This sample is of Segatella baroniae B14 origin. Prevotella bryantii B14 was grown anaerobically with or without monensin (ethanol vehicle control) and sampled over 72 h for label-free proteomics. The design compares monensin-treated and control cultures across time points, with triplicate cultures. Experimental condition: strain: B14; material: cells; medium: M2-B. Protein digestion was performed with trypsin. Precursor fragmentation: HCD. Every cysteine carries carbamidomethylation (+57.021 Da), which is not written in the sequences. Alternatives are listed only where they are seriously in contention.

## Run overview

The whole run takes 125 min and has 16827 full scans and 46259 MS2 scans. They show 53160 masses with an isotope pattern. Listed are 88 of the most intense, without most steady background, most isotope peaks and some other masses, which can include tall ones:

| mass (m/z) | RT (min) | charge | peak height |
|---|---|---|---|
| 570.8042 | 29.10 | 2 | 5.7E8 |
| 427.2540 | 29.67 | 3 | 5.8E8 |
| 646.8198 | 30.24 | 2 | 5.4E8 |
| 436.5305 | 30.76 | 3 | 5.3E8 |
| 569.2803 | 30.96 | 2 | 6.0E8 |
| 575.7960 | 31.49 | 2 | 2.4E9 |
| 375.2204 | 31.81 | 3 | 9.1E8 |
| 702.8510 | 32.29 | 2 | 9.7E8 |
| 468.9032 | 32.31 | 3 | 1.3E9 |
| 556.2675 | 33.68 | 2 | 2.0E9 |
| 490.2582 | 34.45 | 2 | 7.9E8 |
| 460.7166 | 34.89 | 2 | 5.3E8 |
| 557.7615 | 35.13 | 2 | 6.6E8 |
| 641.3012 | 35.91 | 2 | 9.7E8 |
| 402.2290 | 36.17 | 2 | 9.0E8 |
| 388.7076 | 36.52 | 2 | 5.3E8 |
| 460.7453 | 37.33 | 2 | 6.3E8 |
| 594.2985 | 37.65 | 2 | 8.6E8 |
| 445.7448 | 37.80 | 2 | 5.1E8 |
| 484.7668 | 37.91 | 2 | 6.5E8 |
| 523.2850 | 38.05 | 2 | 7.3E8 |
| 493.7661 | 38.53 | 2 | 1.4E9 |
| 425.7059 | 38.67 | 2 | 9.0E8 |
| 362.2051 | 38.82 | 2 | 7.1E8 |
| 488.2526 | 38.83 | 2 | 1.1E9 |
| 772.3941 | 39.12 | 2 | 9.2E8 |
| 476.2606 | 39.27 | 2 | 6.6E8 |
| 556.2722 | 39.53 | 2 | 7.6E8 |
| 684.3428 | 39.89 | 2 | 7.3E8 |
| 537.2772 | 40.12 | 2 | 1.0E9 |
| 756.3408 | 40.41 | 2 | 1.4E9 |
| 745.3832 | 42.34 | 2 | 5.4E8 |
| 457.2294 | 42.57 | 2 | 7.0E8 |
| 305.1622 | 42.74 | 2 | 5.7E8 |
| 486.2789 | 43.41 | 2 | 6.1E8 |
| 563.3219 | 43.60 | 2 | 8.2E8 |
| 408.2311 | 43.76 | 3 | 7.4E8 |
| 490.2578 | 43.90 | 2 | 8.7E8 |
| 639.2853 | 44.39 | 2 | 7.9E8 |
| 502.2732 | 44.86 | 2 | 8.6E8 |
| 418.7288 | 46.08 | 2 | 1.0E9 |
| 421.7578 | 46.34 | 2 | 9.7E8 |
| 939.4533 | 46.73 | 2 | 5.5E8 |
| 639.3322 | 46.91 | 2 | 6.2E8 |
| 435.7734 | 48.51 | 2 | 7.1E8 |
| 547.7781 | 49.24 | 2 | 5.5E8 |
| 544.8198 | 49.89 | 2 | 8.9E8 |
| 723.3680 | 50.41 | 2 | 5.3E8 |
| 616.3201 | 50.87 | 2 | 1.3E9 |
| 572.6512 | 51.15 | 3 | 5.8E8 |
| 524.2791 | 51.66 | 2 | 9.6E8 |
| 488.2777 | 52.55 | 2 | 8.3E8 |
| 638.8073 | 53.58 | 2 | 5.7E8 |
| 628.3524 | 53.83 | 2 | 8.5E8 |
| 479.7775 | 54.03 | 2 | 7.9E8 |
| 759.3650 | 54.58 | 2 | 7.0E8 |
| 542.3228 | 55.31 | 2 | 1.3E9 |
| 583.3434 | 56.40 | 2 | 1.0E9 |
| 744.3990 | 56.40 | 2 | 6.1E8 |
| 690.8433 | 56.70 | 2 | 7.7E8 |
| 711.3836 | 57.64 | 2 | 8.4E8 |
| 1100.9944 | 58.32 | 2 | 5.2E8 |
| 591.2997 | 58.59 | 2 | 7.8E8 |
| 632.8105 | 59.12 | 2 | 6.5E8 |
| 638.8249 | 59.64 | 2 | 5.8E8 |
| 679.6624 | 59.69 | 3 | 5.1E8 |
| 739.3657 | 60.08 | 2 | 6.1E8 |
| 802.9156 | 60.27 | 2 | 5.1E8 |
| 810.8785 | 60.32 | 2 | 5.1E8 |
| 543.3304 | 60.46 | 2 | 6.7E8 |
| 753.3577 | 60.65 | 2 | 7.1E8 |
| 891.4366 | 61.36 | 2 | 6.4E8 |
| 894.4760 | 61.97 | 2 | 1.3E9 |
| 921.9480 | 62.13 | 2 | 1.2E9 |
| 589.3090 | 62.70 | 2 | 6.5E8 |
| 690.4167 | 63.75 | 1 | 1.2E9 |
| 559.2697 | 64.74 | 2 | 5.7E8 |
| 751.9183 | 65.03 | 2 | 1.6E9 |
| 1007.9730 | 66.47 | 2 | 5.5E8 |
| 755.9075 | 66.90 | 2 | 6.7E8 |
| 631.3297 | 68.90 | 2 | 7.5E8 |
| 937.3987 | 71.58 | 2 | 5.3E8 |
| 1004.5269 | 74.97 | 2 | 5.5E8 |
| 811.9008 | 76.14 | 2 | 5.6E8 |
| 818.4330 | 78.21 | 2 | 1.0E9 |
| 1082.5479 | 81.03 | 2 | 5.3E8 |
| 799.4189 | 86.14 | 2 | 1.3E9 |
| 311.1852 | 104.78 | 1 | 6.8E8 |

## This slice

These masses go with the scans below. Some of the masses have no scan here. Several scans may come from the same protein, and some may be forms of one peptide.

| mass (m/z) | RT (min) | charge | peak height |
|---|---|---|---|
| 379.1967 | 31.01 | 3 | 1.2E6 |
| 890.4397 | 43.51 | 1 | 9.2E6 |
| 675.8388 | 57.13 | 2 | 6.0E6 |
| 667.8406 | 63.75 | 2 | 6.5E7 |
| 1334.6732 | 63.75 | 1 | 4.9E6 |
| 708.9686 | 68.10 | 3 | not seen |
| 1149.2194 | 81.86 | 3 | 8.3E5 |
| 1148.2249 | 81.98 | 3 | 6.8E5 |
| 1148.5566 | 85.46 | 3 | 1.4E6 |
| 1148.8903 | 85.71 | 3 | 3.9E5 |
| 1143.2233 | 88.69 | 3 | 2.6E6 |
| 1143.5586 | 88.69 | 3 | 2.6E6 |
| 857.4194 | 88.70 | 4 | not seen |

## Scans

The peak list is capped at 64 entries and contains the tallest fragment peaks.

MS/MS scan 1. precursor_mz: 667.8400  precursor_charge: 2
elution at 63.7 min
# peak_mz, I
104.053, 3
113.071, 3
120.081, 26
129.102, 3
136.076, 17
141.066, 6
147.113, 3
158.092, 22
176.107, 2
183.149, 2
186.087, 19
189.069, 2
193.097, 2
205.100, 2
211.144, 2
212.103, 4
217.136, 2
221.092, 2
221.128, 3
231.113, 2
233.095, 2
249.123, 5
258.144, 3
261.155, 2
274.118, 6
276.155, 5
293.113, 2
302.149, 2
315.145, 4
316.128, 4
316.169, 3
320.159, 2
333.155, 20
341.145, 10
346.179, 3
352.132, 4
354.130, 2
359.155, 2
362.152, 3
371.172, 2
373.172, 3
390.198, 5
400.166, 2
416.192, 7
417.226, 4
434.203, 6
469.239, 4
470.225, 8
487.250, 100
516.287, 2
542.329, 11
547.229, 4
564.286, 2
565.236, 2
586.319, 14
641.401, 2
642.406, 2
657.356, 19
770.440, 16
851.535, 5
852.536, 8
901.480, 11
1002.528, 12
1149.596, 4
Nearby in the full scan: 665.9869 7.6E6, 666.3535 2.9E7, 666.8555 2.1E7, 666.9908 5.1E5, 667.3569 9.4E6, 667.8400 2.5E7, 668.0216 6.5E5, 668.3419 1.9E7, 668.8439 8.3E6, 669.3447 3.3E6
Annotation: 147.11 = y1, 276.16 = y2, 390.20 = y3, 487.25 = y4, 586.32 = y5, 657.36 = y6, 770.44 = y7, 901.48 = y8, 1002.53 = y9, 1149.60 = y10, 186.09 = b2, 333.16 = b3, 434.20 = b4, 129.10 = y1-18, 258.14 = y2-18, 373.17 = y3-17, 469.24 = y4-18, 470.23 = y4-17, 315.15 = b3-18, 316.13 = b3-17, 416.19 = b4-18, 547.23 = b5-18, 158.09 = a2, 205.10 = int(TM-28), 212.10 = int(PN), 221.13 = int(FT-28), 231.11 = int(FT-18), 233.10 = int(TM), 249.12 = int(FT), 302.15 = int(AFT-18), 316.17 = int(MIA), 320.16 = int(AFT), 341.15 = int(PNE), 346.18 = int(TMI), 104.05 = M immonium, 120.08 = F immonium
Call: NAFTMIAVPNEK [almost certain]
Source protein: Putative alkyl hydroperoxide reductase/ Thiol specific antioxidant/ Mal allergen (PBR_1814, D8DUR3, Segatella baroniae)
Probable co-eluting peptide: MGYEPIVPALNK (2+), giving 189.07 = b2, 261.16 = y2, 352.13 = b3, 542.33 = y5, 641.40 = y6, 851.54 = y8

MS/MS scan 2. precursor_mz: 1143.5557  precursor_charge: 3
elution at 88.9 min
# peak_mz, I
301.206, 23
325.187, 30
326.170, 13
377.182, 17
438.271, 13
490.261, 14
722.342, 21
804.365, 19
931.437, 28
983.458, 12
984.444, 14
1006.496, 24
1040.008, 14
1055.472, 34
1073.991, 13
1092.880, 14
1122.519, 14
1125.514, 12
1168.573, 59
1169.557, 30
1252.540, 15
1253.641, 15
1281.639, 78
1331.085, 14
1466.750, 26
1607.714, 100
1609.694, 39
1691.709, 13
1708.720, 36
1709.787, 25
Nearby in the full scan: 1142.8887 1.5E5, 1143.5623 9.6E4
Annotation: 377.18 = y3, 490.26 = y4, 722.34 = y6, 1006.50 = y9, 1607.71 = y14, 804.37 = y14^2+, 1708.72 = y15, 984.44 = b9, 1055.47 = b10, 1168.57 = b11, 1281.64 = b12, 1691.71 = y15-17, 1253.64 = a12, 325.19 = int(IPN), 438.27 = int(IIPN)
Call: LHPDYEASAAIIPNLLTPEEMDNAVTMLSDR via the M+2 peak [about even]; or LHPDYEASAAIIPN[+0.9840]LLTPEEMDNAVTMLSDR via the M+1 peak [about even]
Source protein: Putative alkyl hydroperoxide reductase/ Thiol specific antioxidant/ Mal allergen (PBR_1814, D8DUR3, Segatella baroniae)

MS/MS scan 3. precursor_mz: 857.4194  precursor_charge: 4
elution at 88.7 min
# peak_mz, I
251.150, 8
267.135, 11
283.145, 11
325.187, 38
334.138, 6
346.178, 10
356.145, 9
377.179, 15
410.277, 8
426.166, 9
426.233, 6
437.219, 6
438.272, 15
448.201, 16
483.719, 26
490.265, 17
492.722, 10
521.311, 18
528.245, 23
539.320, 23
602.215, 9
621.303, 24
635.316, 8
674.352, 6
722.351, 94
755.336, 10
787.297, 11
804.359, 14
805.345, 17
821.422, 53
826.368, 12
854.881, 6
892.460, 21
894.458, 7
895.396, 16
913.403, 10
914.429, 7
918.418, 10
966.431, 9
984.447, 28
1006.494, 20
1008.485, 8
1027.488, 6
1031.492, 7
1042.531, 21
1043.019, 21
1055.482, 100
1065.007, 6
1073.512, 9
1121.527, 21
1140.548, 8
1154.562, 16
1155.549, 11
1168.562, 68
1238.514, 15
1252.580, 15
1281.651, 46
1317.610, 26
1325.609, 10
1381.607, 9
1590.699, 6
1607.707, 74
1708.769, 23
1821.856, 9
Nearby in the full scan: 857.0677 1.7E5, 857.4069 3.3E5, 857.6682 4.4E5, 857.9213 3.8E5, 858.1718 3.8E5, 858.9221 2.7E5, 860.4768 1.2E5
Annotation: 377.18 = y3, 490.27 = y4, 621.30 = y5, 722.35 = y6, 821.42 = y7, 892.46 = y8, 1006.49 = y9, 1121.53 = y10, 1252.58 = y11, 1381.61 = y12, 1607.71 = y14, 804.36 = y14^2+, 1708.77 = y15, 854.88 = y15^2+, 1821.86 = y16, 1073.51 = y19^2+, 251.15 = b2, 755.34 = b6, 826.37 = b7, 913.40 = b8, 984.45 = b9, 492.72 = b9^2+, 1055.48 = b10, 528.25 = b10^2+, 1168.56 = b11, 1281.65 = b12, 1590.70 = y14-17, 1065.01 = y19-17^2+, 895.40 = b8-18, 448.20 = b8-18^2+, 966.43 = b9-18, 483.72 = b9-18^2+, 1027.49 = a10, 325.19 = int(IPN), 346.18 = int(TML), 356.15 = int(PEE), 438.27 = int(IIPN), 539.32 = int(PNLLT), 602.22 = int(PEEMD)
Call: LHPDYEASAAIIPNLLTPEEMDNAVTMLSDR [almost certain]
Source protein: Putative alkyl hydroperoxide reductase/ Thiol specific antioxidant/ Mal allergen (PBR_1814, D8DUR3, Segatella baroniae)

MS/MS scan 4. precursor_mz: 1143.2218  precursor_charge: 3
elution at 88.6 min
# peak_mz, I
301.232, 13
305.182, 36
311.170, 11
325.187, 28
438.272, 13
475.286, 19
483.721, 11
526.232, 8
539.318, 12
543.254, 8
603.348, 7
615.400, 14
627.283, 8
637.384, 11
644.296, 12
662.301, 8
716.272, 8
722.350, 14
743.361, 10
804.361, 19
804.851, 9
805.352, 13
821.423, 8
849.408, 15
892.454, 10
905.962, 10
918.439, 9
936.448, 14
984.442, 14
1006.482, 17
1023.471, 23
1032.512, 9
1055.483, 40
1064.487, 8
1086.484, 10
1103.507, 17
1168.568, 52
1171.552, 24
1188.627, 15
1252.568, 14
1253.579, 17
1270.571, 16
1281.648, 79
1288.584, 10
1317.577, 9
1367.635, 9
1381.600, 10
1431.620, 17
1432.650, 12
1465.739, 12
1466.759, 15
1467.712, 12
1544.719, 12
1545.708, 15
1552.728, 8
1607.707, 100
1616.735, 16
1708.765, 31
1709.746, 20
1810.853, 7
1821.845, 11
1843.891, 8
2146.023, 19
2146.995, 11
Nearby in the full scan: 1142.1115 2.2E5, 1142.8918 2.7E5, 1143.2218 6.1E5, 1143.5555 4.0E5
Annotation: 722.35 = y6, 821.42 = y7, 892.45 = y8, 1252.57 = y11, 1381.60 = y12, 1607.71 = y14, 804.36 = y14^2+, 1708.77 = y15, 1821.85 = y16, 2146.02 = y19, 984.44 = b9, 1055.48 = b10, 1168.57 = b11, 1281.65 = b12, 1103.51 = y10-18, 483.72 = b9-18^2+, 325.19 = int(IPN), 438.27 = int(IIPN), 539.32 = int(PNLLT), 1253.58 = y11 M+1
Call: LHPDYEASAAIIPNLLTPEEMDNAVTMLSDR via the M+1 peak [highly likely]
Source protein: Putative alkyl hydroperoxide reductase/ Thiol specific antioxidant/ Mal allergen (PBR_1814, D8DUR3, Segatella baroniae)

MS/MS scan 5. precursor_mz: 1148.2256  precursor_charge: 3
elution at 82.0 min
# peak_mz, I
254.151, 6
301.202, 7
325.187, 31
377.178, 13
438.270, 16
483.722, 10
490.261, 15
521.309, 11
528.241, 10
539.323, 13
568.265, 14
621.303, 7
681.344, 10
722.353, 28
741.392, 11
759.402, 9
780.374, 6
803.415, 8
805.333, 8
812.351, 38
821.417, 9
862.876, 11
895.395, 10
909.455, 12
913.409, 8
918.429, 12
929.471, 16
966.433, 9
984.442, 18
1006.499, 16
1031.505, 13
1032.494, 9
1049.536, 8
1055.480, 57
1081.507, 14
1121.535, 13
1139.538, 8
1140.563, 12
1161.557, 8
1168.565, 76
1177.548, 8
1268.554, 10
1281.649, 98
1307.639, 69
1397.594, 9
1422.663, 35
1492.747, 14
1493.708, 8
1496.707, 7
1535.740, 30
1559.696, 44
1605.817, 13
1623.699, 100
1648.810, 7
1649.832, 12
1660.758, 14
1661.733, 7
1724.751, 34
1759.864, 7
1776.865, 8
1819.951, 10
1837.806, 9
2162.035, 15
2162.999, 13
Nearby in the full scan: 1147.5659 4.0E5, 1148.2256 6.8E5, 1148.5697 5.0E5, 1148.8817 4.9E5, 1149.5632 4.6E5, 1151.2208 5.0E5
Compared with scan 3, the neutral mass is about 16.01 Da heavier. Shared peaks include scan 3's b12, y3, y4, y5, y6, y7, y9 and y10. Shifted by that mass, divided by the ion's charge: that scan's y12 to 1397.59, y14 to 1623.70, y14^2+ to 812.35, y15 to 1724.75, y15^2+ to 862.88.
Annotation: 377.18 = y3, 490.26 = y4, 621.30 = y5, 722.35 = y6, 821.42 = y7, 1006.50 = y9, 1121.54 = y10, 1268.55 = y11, 1397.59 = y12, 1623.70 = y14, 812.35 = y14^2+, 1724.75 = y15, 862.88 = y15^2+, 1837.81 = y16, 2162.04 = y19, 1081.51 = y19^2+, 1032.49 = y28^3+, 913.41 = b8, 984.44 = b9, 1055.48 = b10, 528.24 = b10^2+, 1168.57 = b11, 1281.65 = b12, 1492.75 = b14, 1605.82 = b15, 803.42 = b15^2+, 1819.95 = b17, 1161.56 = b21^2+, 1559.70 = y14-64, 1660.76 = y15-64, 895.40 = b8-18, 966.43 = b9-18, 483.72 = b9-18^2+, 1140.56 = a11, 325.19 = int(IPN), 438.27 = int(IIPN)
Call: LHPDYEASAAIIPNLLTPEEM[+15.9949]DNAVTMLSDR [almost certain]
Source protein: Putative alkyl hydroperoxide reductase/ Thiol specific antioxidant/ Mal allergen (PBR_1814, D8DUR3, Segatella baroniae)
Probable co-eluting peptide: GTIVM[+15.9949]QLLDPATEEVIYEEK (2+), giving 568.27 = y4, 681.34 = y5, 759.40 = b7, 909.46 = y7, 1307.64 = y11, 1422.66 = y12, 1535.74 = y13

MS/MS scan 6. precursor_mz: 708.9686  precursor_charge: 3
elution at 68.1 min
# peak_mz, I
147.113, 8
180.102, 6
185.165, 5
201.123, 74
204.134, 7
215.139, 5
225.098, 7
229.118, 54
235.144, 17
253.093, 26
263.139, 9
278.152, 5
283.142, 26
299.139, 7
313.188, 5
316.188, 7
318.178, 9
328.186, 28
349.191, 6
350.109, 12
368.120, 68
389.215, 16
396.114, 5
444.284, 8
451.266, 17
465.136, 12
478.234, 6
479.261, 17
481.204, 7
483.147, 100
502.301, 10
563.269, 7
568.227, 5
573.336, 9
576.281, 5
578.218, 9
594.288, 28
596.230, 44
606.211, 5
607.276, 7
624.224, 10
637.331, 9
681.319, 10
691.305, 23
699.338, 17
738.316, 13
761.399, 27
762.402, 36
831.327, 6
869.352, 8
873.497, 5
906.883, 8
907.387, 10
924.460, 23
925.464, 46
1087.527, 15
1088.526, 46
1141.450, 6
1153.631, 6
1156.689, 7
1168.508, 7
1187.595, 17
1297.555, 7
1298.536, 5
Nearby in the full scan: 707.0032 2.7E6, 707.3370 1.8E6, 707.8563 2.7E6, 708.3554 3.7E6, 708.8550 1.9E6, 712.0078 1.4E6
Annotation: 147.11 = y1, 278.15 = y2, 349.19 = y3, 478.23 = y4, 607.28 = y5, 738.32 = y6, 869.35 = y7, 1168.51 = y10, 1297.56 = y11, 906.88 = y15^2+, 1141.45 = b9, 283.14 = a2, 907.39 = y15^2+ M+1
Call: FYSQYHEADLMMEEAMK via the M+2 peak [highly likely]
Source protein: Putative alkyl hydroperoxide reductase/ Thiol specific antioxidant/ Mal allergen (PBR_1814, D8DUR3, Segatella baroniae)

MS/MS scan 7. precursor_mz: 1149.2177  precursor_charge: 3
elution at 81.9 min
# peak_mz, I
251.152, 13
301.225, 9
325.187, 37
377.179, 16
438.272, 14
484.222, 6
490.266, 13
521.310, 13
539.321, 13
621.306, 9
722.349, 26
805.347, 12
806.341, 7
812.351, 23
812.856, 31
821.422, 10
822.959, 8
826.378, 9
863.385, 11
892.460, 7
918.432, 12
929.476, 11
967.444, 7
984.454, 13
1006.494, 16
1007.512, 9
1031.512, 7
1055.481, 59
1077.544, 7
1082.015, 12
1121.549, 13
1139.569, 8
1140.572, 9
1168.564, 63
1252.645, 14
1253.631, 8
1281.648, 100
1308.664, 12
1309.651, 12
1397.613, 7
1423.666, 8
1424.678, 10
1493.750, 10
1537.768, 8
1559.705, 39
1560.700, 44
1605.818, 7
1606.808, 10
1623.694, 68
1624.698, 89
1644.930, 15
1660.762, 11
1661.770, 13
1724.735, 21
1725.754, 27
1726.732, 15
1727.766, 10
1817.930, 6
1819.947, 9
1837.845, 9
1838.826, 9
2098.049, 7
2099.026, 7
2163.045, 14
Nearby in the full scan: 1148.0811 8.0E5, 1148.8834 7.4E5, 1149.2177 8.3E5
Annotation: 377.18 = y3, 490.27 = y4, 621.31 = y5, 722.35 = y6, 821.42 = y7, 892.46 = y8, 1006.49 = y9, 1397.61 = y12, 1623.69 = y14, 812.35 = y14^2+, 1724.74 = y15, 1837.85 = y16, 1082.02 = y19^2+, 1309.65 = y24^2+, 251.15 = b2, 826.38 = b7, 984.45 = b9, 1055.48 = b10, 1168.56 = b11, 1281.65 = b12, 1493.75 = b14, 1606.81 = b15, 1559.71 = y14-64, 1660.76 = y15-64, 967.44 = y17-17^2+, 1140.57 = a11, 812.86 = y14^2+ M+1, 1560.70 = y14-64 M+1, 1624.70 = y14 M+1, 1661.77 = y15-64 M+1
Call: LHPDYEASAAIIPN[+0.9840]LLTPEEM[+15.9949]DNAVTMLSDR via the M+2 peak [highly likely]
Source protein: Putative alkyl hydroperoxide reductase/ Thiol specific antioxidant/ Mal allergen (PBR_1814, D8DUR3, Segatella baroniae)

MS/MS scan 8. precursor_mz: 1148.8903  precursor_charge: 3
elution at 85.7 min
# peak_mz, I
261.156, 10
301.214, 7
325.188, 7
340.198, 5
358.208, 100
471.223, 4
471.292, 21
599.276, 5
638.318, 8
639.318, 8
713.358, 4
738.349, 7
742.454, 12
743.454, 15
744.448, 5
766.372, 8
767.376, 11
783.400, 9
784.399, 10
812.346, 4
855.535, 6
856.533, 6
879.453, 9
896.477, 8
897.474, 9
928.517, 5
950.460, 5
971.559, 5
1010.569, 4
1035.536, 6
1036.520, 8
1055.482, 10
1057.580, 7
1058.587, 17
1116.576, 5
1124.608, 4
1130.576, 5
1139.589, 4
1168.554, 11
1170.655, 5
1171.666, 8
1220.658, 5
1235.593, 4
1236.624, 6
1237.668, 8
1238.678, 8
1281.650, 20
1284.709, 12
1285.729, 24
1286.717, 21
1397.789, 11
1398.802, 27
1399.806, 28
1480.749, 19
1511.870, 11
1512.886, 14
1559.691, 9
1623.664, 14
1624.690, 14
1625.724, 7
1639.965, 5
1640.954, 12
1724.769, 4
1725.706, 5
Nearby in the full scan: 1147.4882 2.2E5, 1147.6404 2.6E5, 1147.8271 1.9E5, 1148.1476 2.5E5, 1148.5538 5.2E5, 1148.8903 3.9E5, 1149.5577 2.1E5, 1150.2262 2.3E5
Annotation: 738.35 = y6, 812.35 = y14^2+, 1724.77 = y15, 1055.48 = b10, 1168.55 = b11, 1281.65 = b12
Call: LHPDYEASAAIIPNLLTPEEMDNAVTM[+15.9949]LSDR via the M+2 peak [about even]; or LHPDYEASAAIIPNLLTPEEMDN[+0.9840]AVTM[+15.9949]LSDR via the M+1 peak [less likely]
Source protein: Putative alkyl hydroperoxide reductase/ Thiol specific antioxidant/ Mal allergen (PBR_1814, D8DUR3, Segatella baroniae), if the peptide is right

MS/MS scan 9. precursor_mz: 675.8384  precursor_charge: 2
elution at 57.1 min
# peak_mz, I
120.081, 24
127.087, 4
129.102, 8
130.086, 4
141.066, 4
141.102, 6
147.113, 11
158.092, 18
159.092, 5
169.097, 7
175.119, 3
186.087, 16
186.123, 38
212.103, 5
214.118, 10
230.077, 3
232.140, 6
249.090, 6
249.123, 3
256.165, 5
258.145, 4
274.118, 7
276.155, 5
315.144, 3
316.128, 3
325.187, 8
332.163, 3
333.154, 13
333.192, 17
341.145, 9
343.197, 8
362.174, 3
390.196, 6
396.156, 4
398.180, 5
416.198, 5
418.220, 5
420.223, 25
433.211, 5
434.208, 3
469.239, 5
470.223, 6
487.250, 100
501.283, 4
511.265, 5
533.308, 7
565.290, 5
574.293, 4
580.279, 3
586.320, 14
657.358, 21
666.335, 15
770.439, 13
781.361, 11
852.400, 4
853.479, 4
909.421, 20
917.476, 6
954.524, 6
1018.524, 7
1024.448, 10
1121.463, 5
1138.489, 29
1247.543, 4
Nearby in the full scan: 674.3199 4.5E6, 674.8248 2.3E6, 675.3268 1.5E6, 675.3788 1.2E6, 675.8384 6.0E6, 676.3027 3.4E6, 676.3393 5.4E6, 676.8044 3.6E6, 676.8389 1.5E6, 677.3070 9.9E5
Against scan 1, this peptide measures about 16.00 Da heavier. Recurring here: that scan's b3, y1, y2, y3, y4, y5, y6 and y7. Shifted by that mass: that scan's y8 to 917.48, y9 to 1018.52.
Annotation: 147.11 = y1, 276.16 = y2, 390.20 = y3, 487.25 = y4, 586.32 = y5, 657.36 = y6, 770.44 = y7, 917.48 = y8, 1018.52 = y9, 186.09 = b2, 333.15 = b3, 129.10 = y1-18, 130.09 = y1-17, 258.15 = y2-18, 469.24 = y4-18, 470.22 = y4-17, 853.48 = y8-64, 954.52 = y9-64, 574.29 = y10-18^2+, 315.14 = b3-18, 316.13 = b3-17, 158.09 = a2, 212.10 = int(PN), 249.09 = int(TM[+15.9949]), 249.12 = int(FT), 332.16 = int(M[+15.9949]IA), 341.15 = int(PNE), 362.17 = int(TM[+15.9949]I), 396.16 = int(FTM[+15.9949]), 433.21 = int(TM[+15.9949]IA), 120.08 = F immonium
Call: NAFTM[+15.9949]IAVPNEK [almost certain]
Source protein: Putative alkyl hydroperoxide reductase/ Thiol specific antioxidant/ Mal allergen (PBR_1814, D8DUR3, Segatella baroniae)
Probable co-eluting peptide: NVNDGADTFWGR (2+), giving 175.12 = y1, 214.12 = b2, 232.14 = y2, 418.22 = y3, 565.29 = y4, 666.34 = y5, 781.36 = y6, 852.40 = y7, 909.42 = y8, 1024.45 = y9, 1138.49 = y10

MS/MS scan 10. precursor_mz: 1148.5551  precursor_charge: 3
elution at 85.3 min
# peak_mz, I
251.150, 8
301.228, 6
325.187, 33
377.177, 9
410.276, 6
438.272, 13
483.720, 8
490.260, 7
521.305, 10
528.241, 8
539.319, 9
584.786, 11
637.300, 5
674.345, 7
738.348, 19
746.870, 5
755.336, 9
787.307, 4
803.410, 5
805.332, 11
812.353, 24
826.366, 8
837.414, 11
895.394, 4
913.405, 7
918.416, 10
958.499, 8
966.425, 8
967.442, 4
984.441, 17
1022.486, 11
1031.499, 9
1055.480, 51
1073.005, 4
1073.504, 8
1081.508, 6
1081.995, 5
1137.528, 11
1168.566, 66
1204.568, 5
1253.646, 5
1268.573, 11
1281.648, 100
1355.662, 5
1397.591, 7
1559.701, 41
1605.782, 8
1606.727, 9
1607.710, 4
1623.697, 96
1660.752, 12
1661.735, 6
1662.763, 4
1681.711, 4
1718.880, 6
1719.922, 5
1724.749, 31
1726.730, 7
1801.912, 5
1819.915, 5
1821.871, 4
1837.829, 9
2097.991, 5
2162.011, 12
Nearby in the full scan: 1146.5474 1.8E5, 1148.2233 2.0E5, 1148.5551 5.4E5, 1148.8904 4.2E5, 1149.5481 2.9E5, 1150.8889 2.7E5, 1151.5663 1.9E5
Annotation: 377.18 = y3, 490.26 = y4, 637.30 = y5, 738.35 = y6, 837.41 = y7, 1022.49 = y9, 1137.53 = y10, 1268.57 = y11, 1397.59 = y12, 1623.70 = y14, 812.35 = y14^2+, 1724.75 = y15, 1837.83 = y16, 2162.01 = y19, 1081.51 = y19^2+, 251.15 = b2, 755.34 = b6, 826.37 = b7, 913.41 = b8, 984.44 = b9, 1055.48 = b10, 528.24 = b10^2+, 1168.57 = b11, 584.79 = b11^2+, 1281.65 = b12, 746.87 = b14^2+, 803.41 = b15^2+, 674.35 = y6-64, 958.50 = y9-64, 1204.57 = y11-64, 1559.70 = y14-64, 1660.75 = y15-64, 967.44 = y17-17^2+, 1073.01 = y19-17^2+, 895.39 = b8-18, 966.43 = b9-18, 483.72 = b9-18^2+, 1253.65 = a12, 325.19 = int(IPN), 438.27 = int(IIPN), 539.32 = int(PNLLT), 1073.50 = y19-17^2+ M+1
Call: LHPDYEASAAIIPNLLTPEEMDNAVTM[+15.9949]LSDR via the M+1 peak [almost certain]
Source protein: Putative alkyl hydroperoxide reductase/ Thiol specific antioxidant/ Mal allergen (PBR_1814, D8DUR3, Segatella baroniae)

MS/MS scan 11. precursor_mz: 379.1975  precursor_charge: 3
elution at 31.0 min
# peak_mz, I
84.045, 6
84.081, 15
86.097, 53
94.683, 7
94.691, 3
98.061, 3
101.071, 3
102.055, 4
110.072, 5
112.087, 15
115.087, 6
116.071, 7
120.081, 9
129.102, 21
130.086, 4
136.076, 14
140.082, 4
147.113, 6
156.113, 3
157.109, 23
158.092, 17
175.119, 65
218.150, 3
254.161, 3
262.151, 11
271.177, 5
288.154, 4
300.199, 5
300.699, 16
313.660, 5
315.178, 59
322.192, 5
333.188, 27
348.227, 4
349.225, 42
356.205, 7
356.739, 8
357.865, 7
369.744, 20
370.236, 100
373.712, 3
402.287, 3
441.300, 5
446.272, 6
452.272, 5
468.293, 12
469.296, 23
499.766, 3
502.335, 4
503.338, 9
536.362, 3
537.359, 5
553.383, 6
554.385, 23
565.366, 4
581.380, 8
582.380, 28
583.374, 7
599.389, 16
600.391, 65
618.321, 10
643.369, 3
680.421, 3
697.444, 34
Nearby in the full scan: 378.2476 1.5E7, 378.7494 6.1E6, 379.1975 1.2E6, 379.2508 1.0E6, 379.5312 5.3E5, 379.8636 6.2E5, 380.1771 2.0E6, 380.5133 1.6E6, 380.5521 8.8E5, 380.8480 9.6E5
Annotation: 175.12 = y1, 262.15 = y2, 333.19 = y3, 446.27 = y4, 618.32 = y6, 373.71 = y7^2+, 157.11 = y1-18, 158.09 = y1-17, 315.18 = y3-18, 357.87 = precursor-64^3+, 84.05 = E-18 immonium, 84.08 = K-17 immonium, 86.10 = L/I immonium, 102.06 = E immonium, 112.09 = R-17 immonium
Call: M[+15.9949]ELKGDIASR [almost certain]
Source protein: Putative alkyl hydroperoxide reductase/ Thiol specific antioxidant/ Mal allergen (PBR_1814, D8DUR3, Segatella baroniae)

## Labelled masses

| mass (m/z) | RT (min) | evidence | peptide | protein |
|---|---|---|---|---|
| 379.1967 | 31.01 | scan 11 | M[+15.9949]ELKGDIASR | Putative alkyl hydroperoxide reductase/ Thiol specific antioxidant/ Mal allergen (D8DUR3) |
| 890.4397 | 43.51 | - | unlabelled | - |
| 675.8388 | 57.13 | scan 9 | NAFTM[+15.9949]IAVPNEK | Putative alkyl hydroperoxide reductase/ Thiol specific antioxidant/ Mal allergen (D8DUR3) |
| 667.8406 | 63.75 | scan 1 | NAFTMIAVPNEK | Putative alkyl hydroperoxide reductase/ Thiol specific antioxidant/ Mal allergen (D8DUR3) |
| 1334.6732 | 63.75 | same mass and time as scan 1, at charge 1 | NAFTMIAVPNEK | Putative alkyl hydroperoxide reductase/ Thiol specific antioxidant/ Mal allergen (D8DUR3) |
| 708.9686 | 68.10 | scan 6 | FYSQYHEADLMMEEAMK via the M+2 peak | Putative alkyl hydroperoxide reductase/ Thiol specific antioxidant/ Mal allergen (D8DUR3) |
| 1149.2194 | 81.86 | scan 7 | LHPDYEASAAIIPN[+0.9840]LLTPEEM[+15.9949]DNAVTMLSDR via the M+2 peak | Putative alkyl hydroperoxide reductase/ Thiol specific antioxidant/ Mal allergen (D8DUR3) |
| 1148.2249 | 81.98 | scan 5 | LHPDYEASAAIIPNLLTPEEM[+15.9949]DNAVTMLSDR | Putative alkyl hydroperoxide reductase/ Thiol specific antioxidant/ Mal allergen (D8DUR3) |
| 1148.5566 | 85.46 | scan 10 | LHPDYEASAAIIPNLLTPEEMDNAVTM[+15.9949]LSDR via the M+1 peak | Putative alkyl hydroperoxide reductase/ Thiol specific antioxidant/ Mal allergen (D8DUR3) |
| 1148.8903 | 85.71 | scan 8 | LHPDYEASAAIIPNLLTPEEMDNAVTM[+15.9949]LSDR via the M+2 peak (only a guess) | Putative alkyl hydroperoxide reductase/ Thiol specific antioxidant/ Mal allergen (D8DUR3), if the peptide is right |
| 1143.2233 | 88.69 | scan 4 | LHPDYEASAAIIPNLLTPEEMDNAVTMLSDR via the M+1 peak | Putative alkyl hydroperoxide reductase/ Thiol specific antioxidant/ Mal allergen (D8DUR3) |
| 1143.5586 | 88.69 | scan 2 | LHPDYEASAAIIPNLLTPEEMDNAVTMLSDR via the M+2 peak (uncertain) | Putative alkyl hydroperoxide reductase/ Thiol specific antioxidant/ Mal allergen (D8DUR3) |
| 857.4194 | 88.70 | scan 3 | LHPDYEASAAIIPNLLTPEEMDNAVTMLSDR | Putative alkyl hydroperoxide reductase/ Thiol specific antioxidant/ Mal allergen (D8DUR3) |

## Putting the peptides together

- Scans 1, 2, 3, 4, 5, 6, 7, 9, 10 and 11: 4 peptides of Putative alkyl hydroperoxide reductase/ Thiol specific antioxidant/ Mal allergen (PBR_1814, D8DUR3, Segatella baroniae). These scans cover residues 83-104, 112-128 and 145-175 of its 349 residues. Scan 8 may belong here too.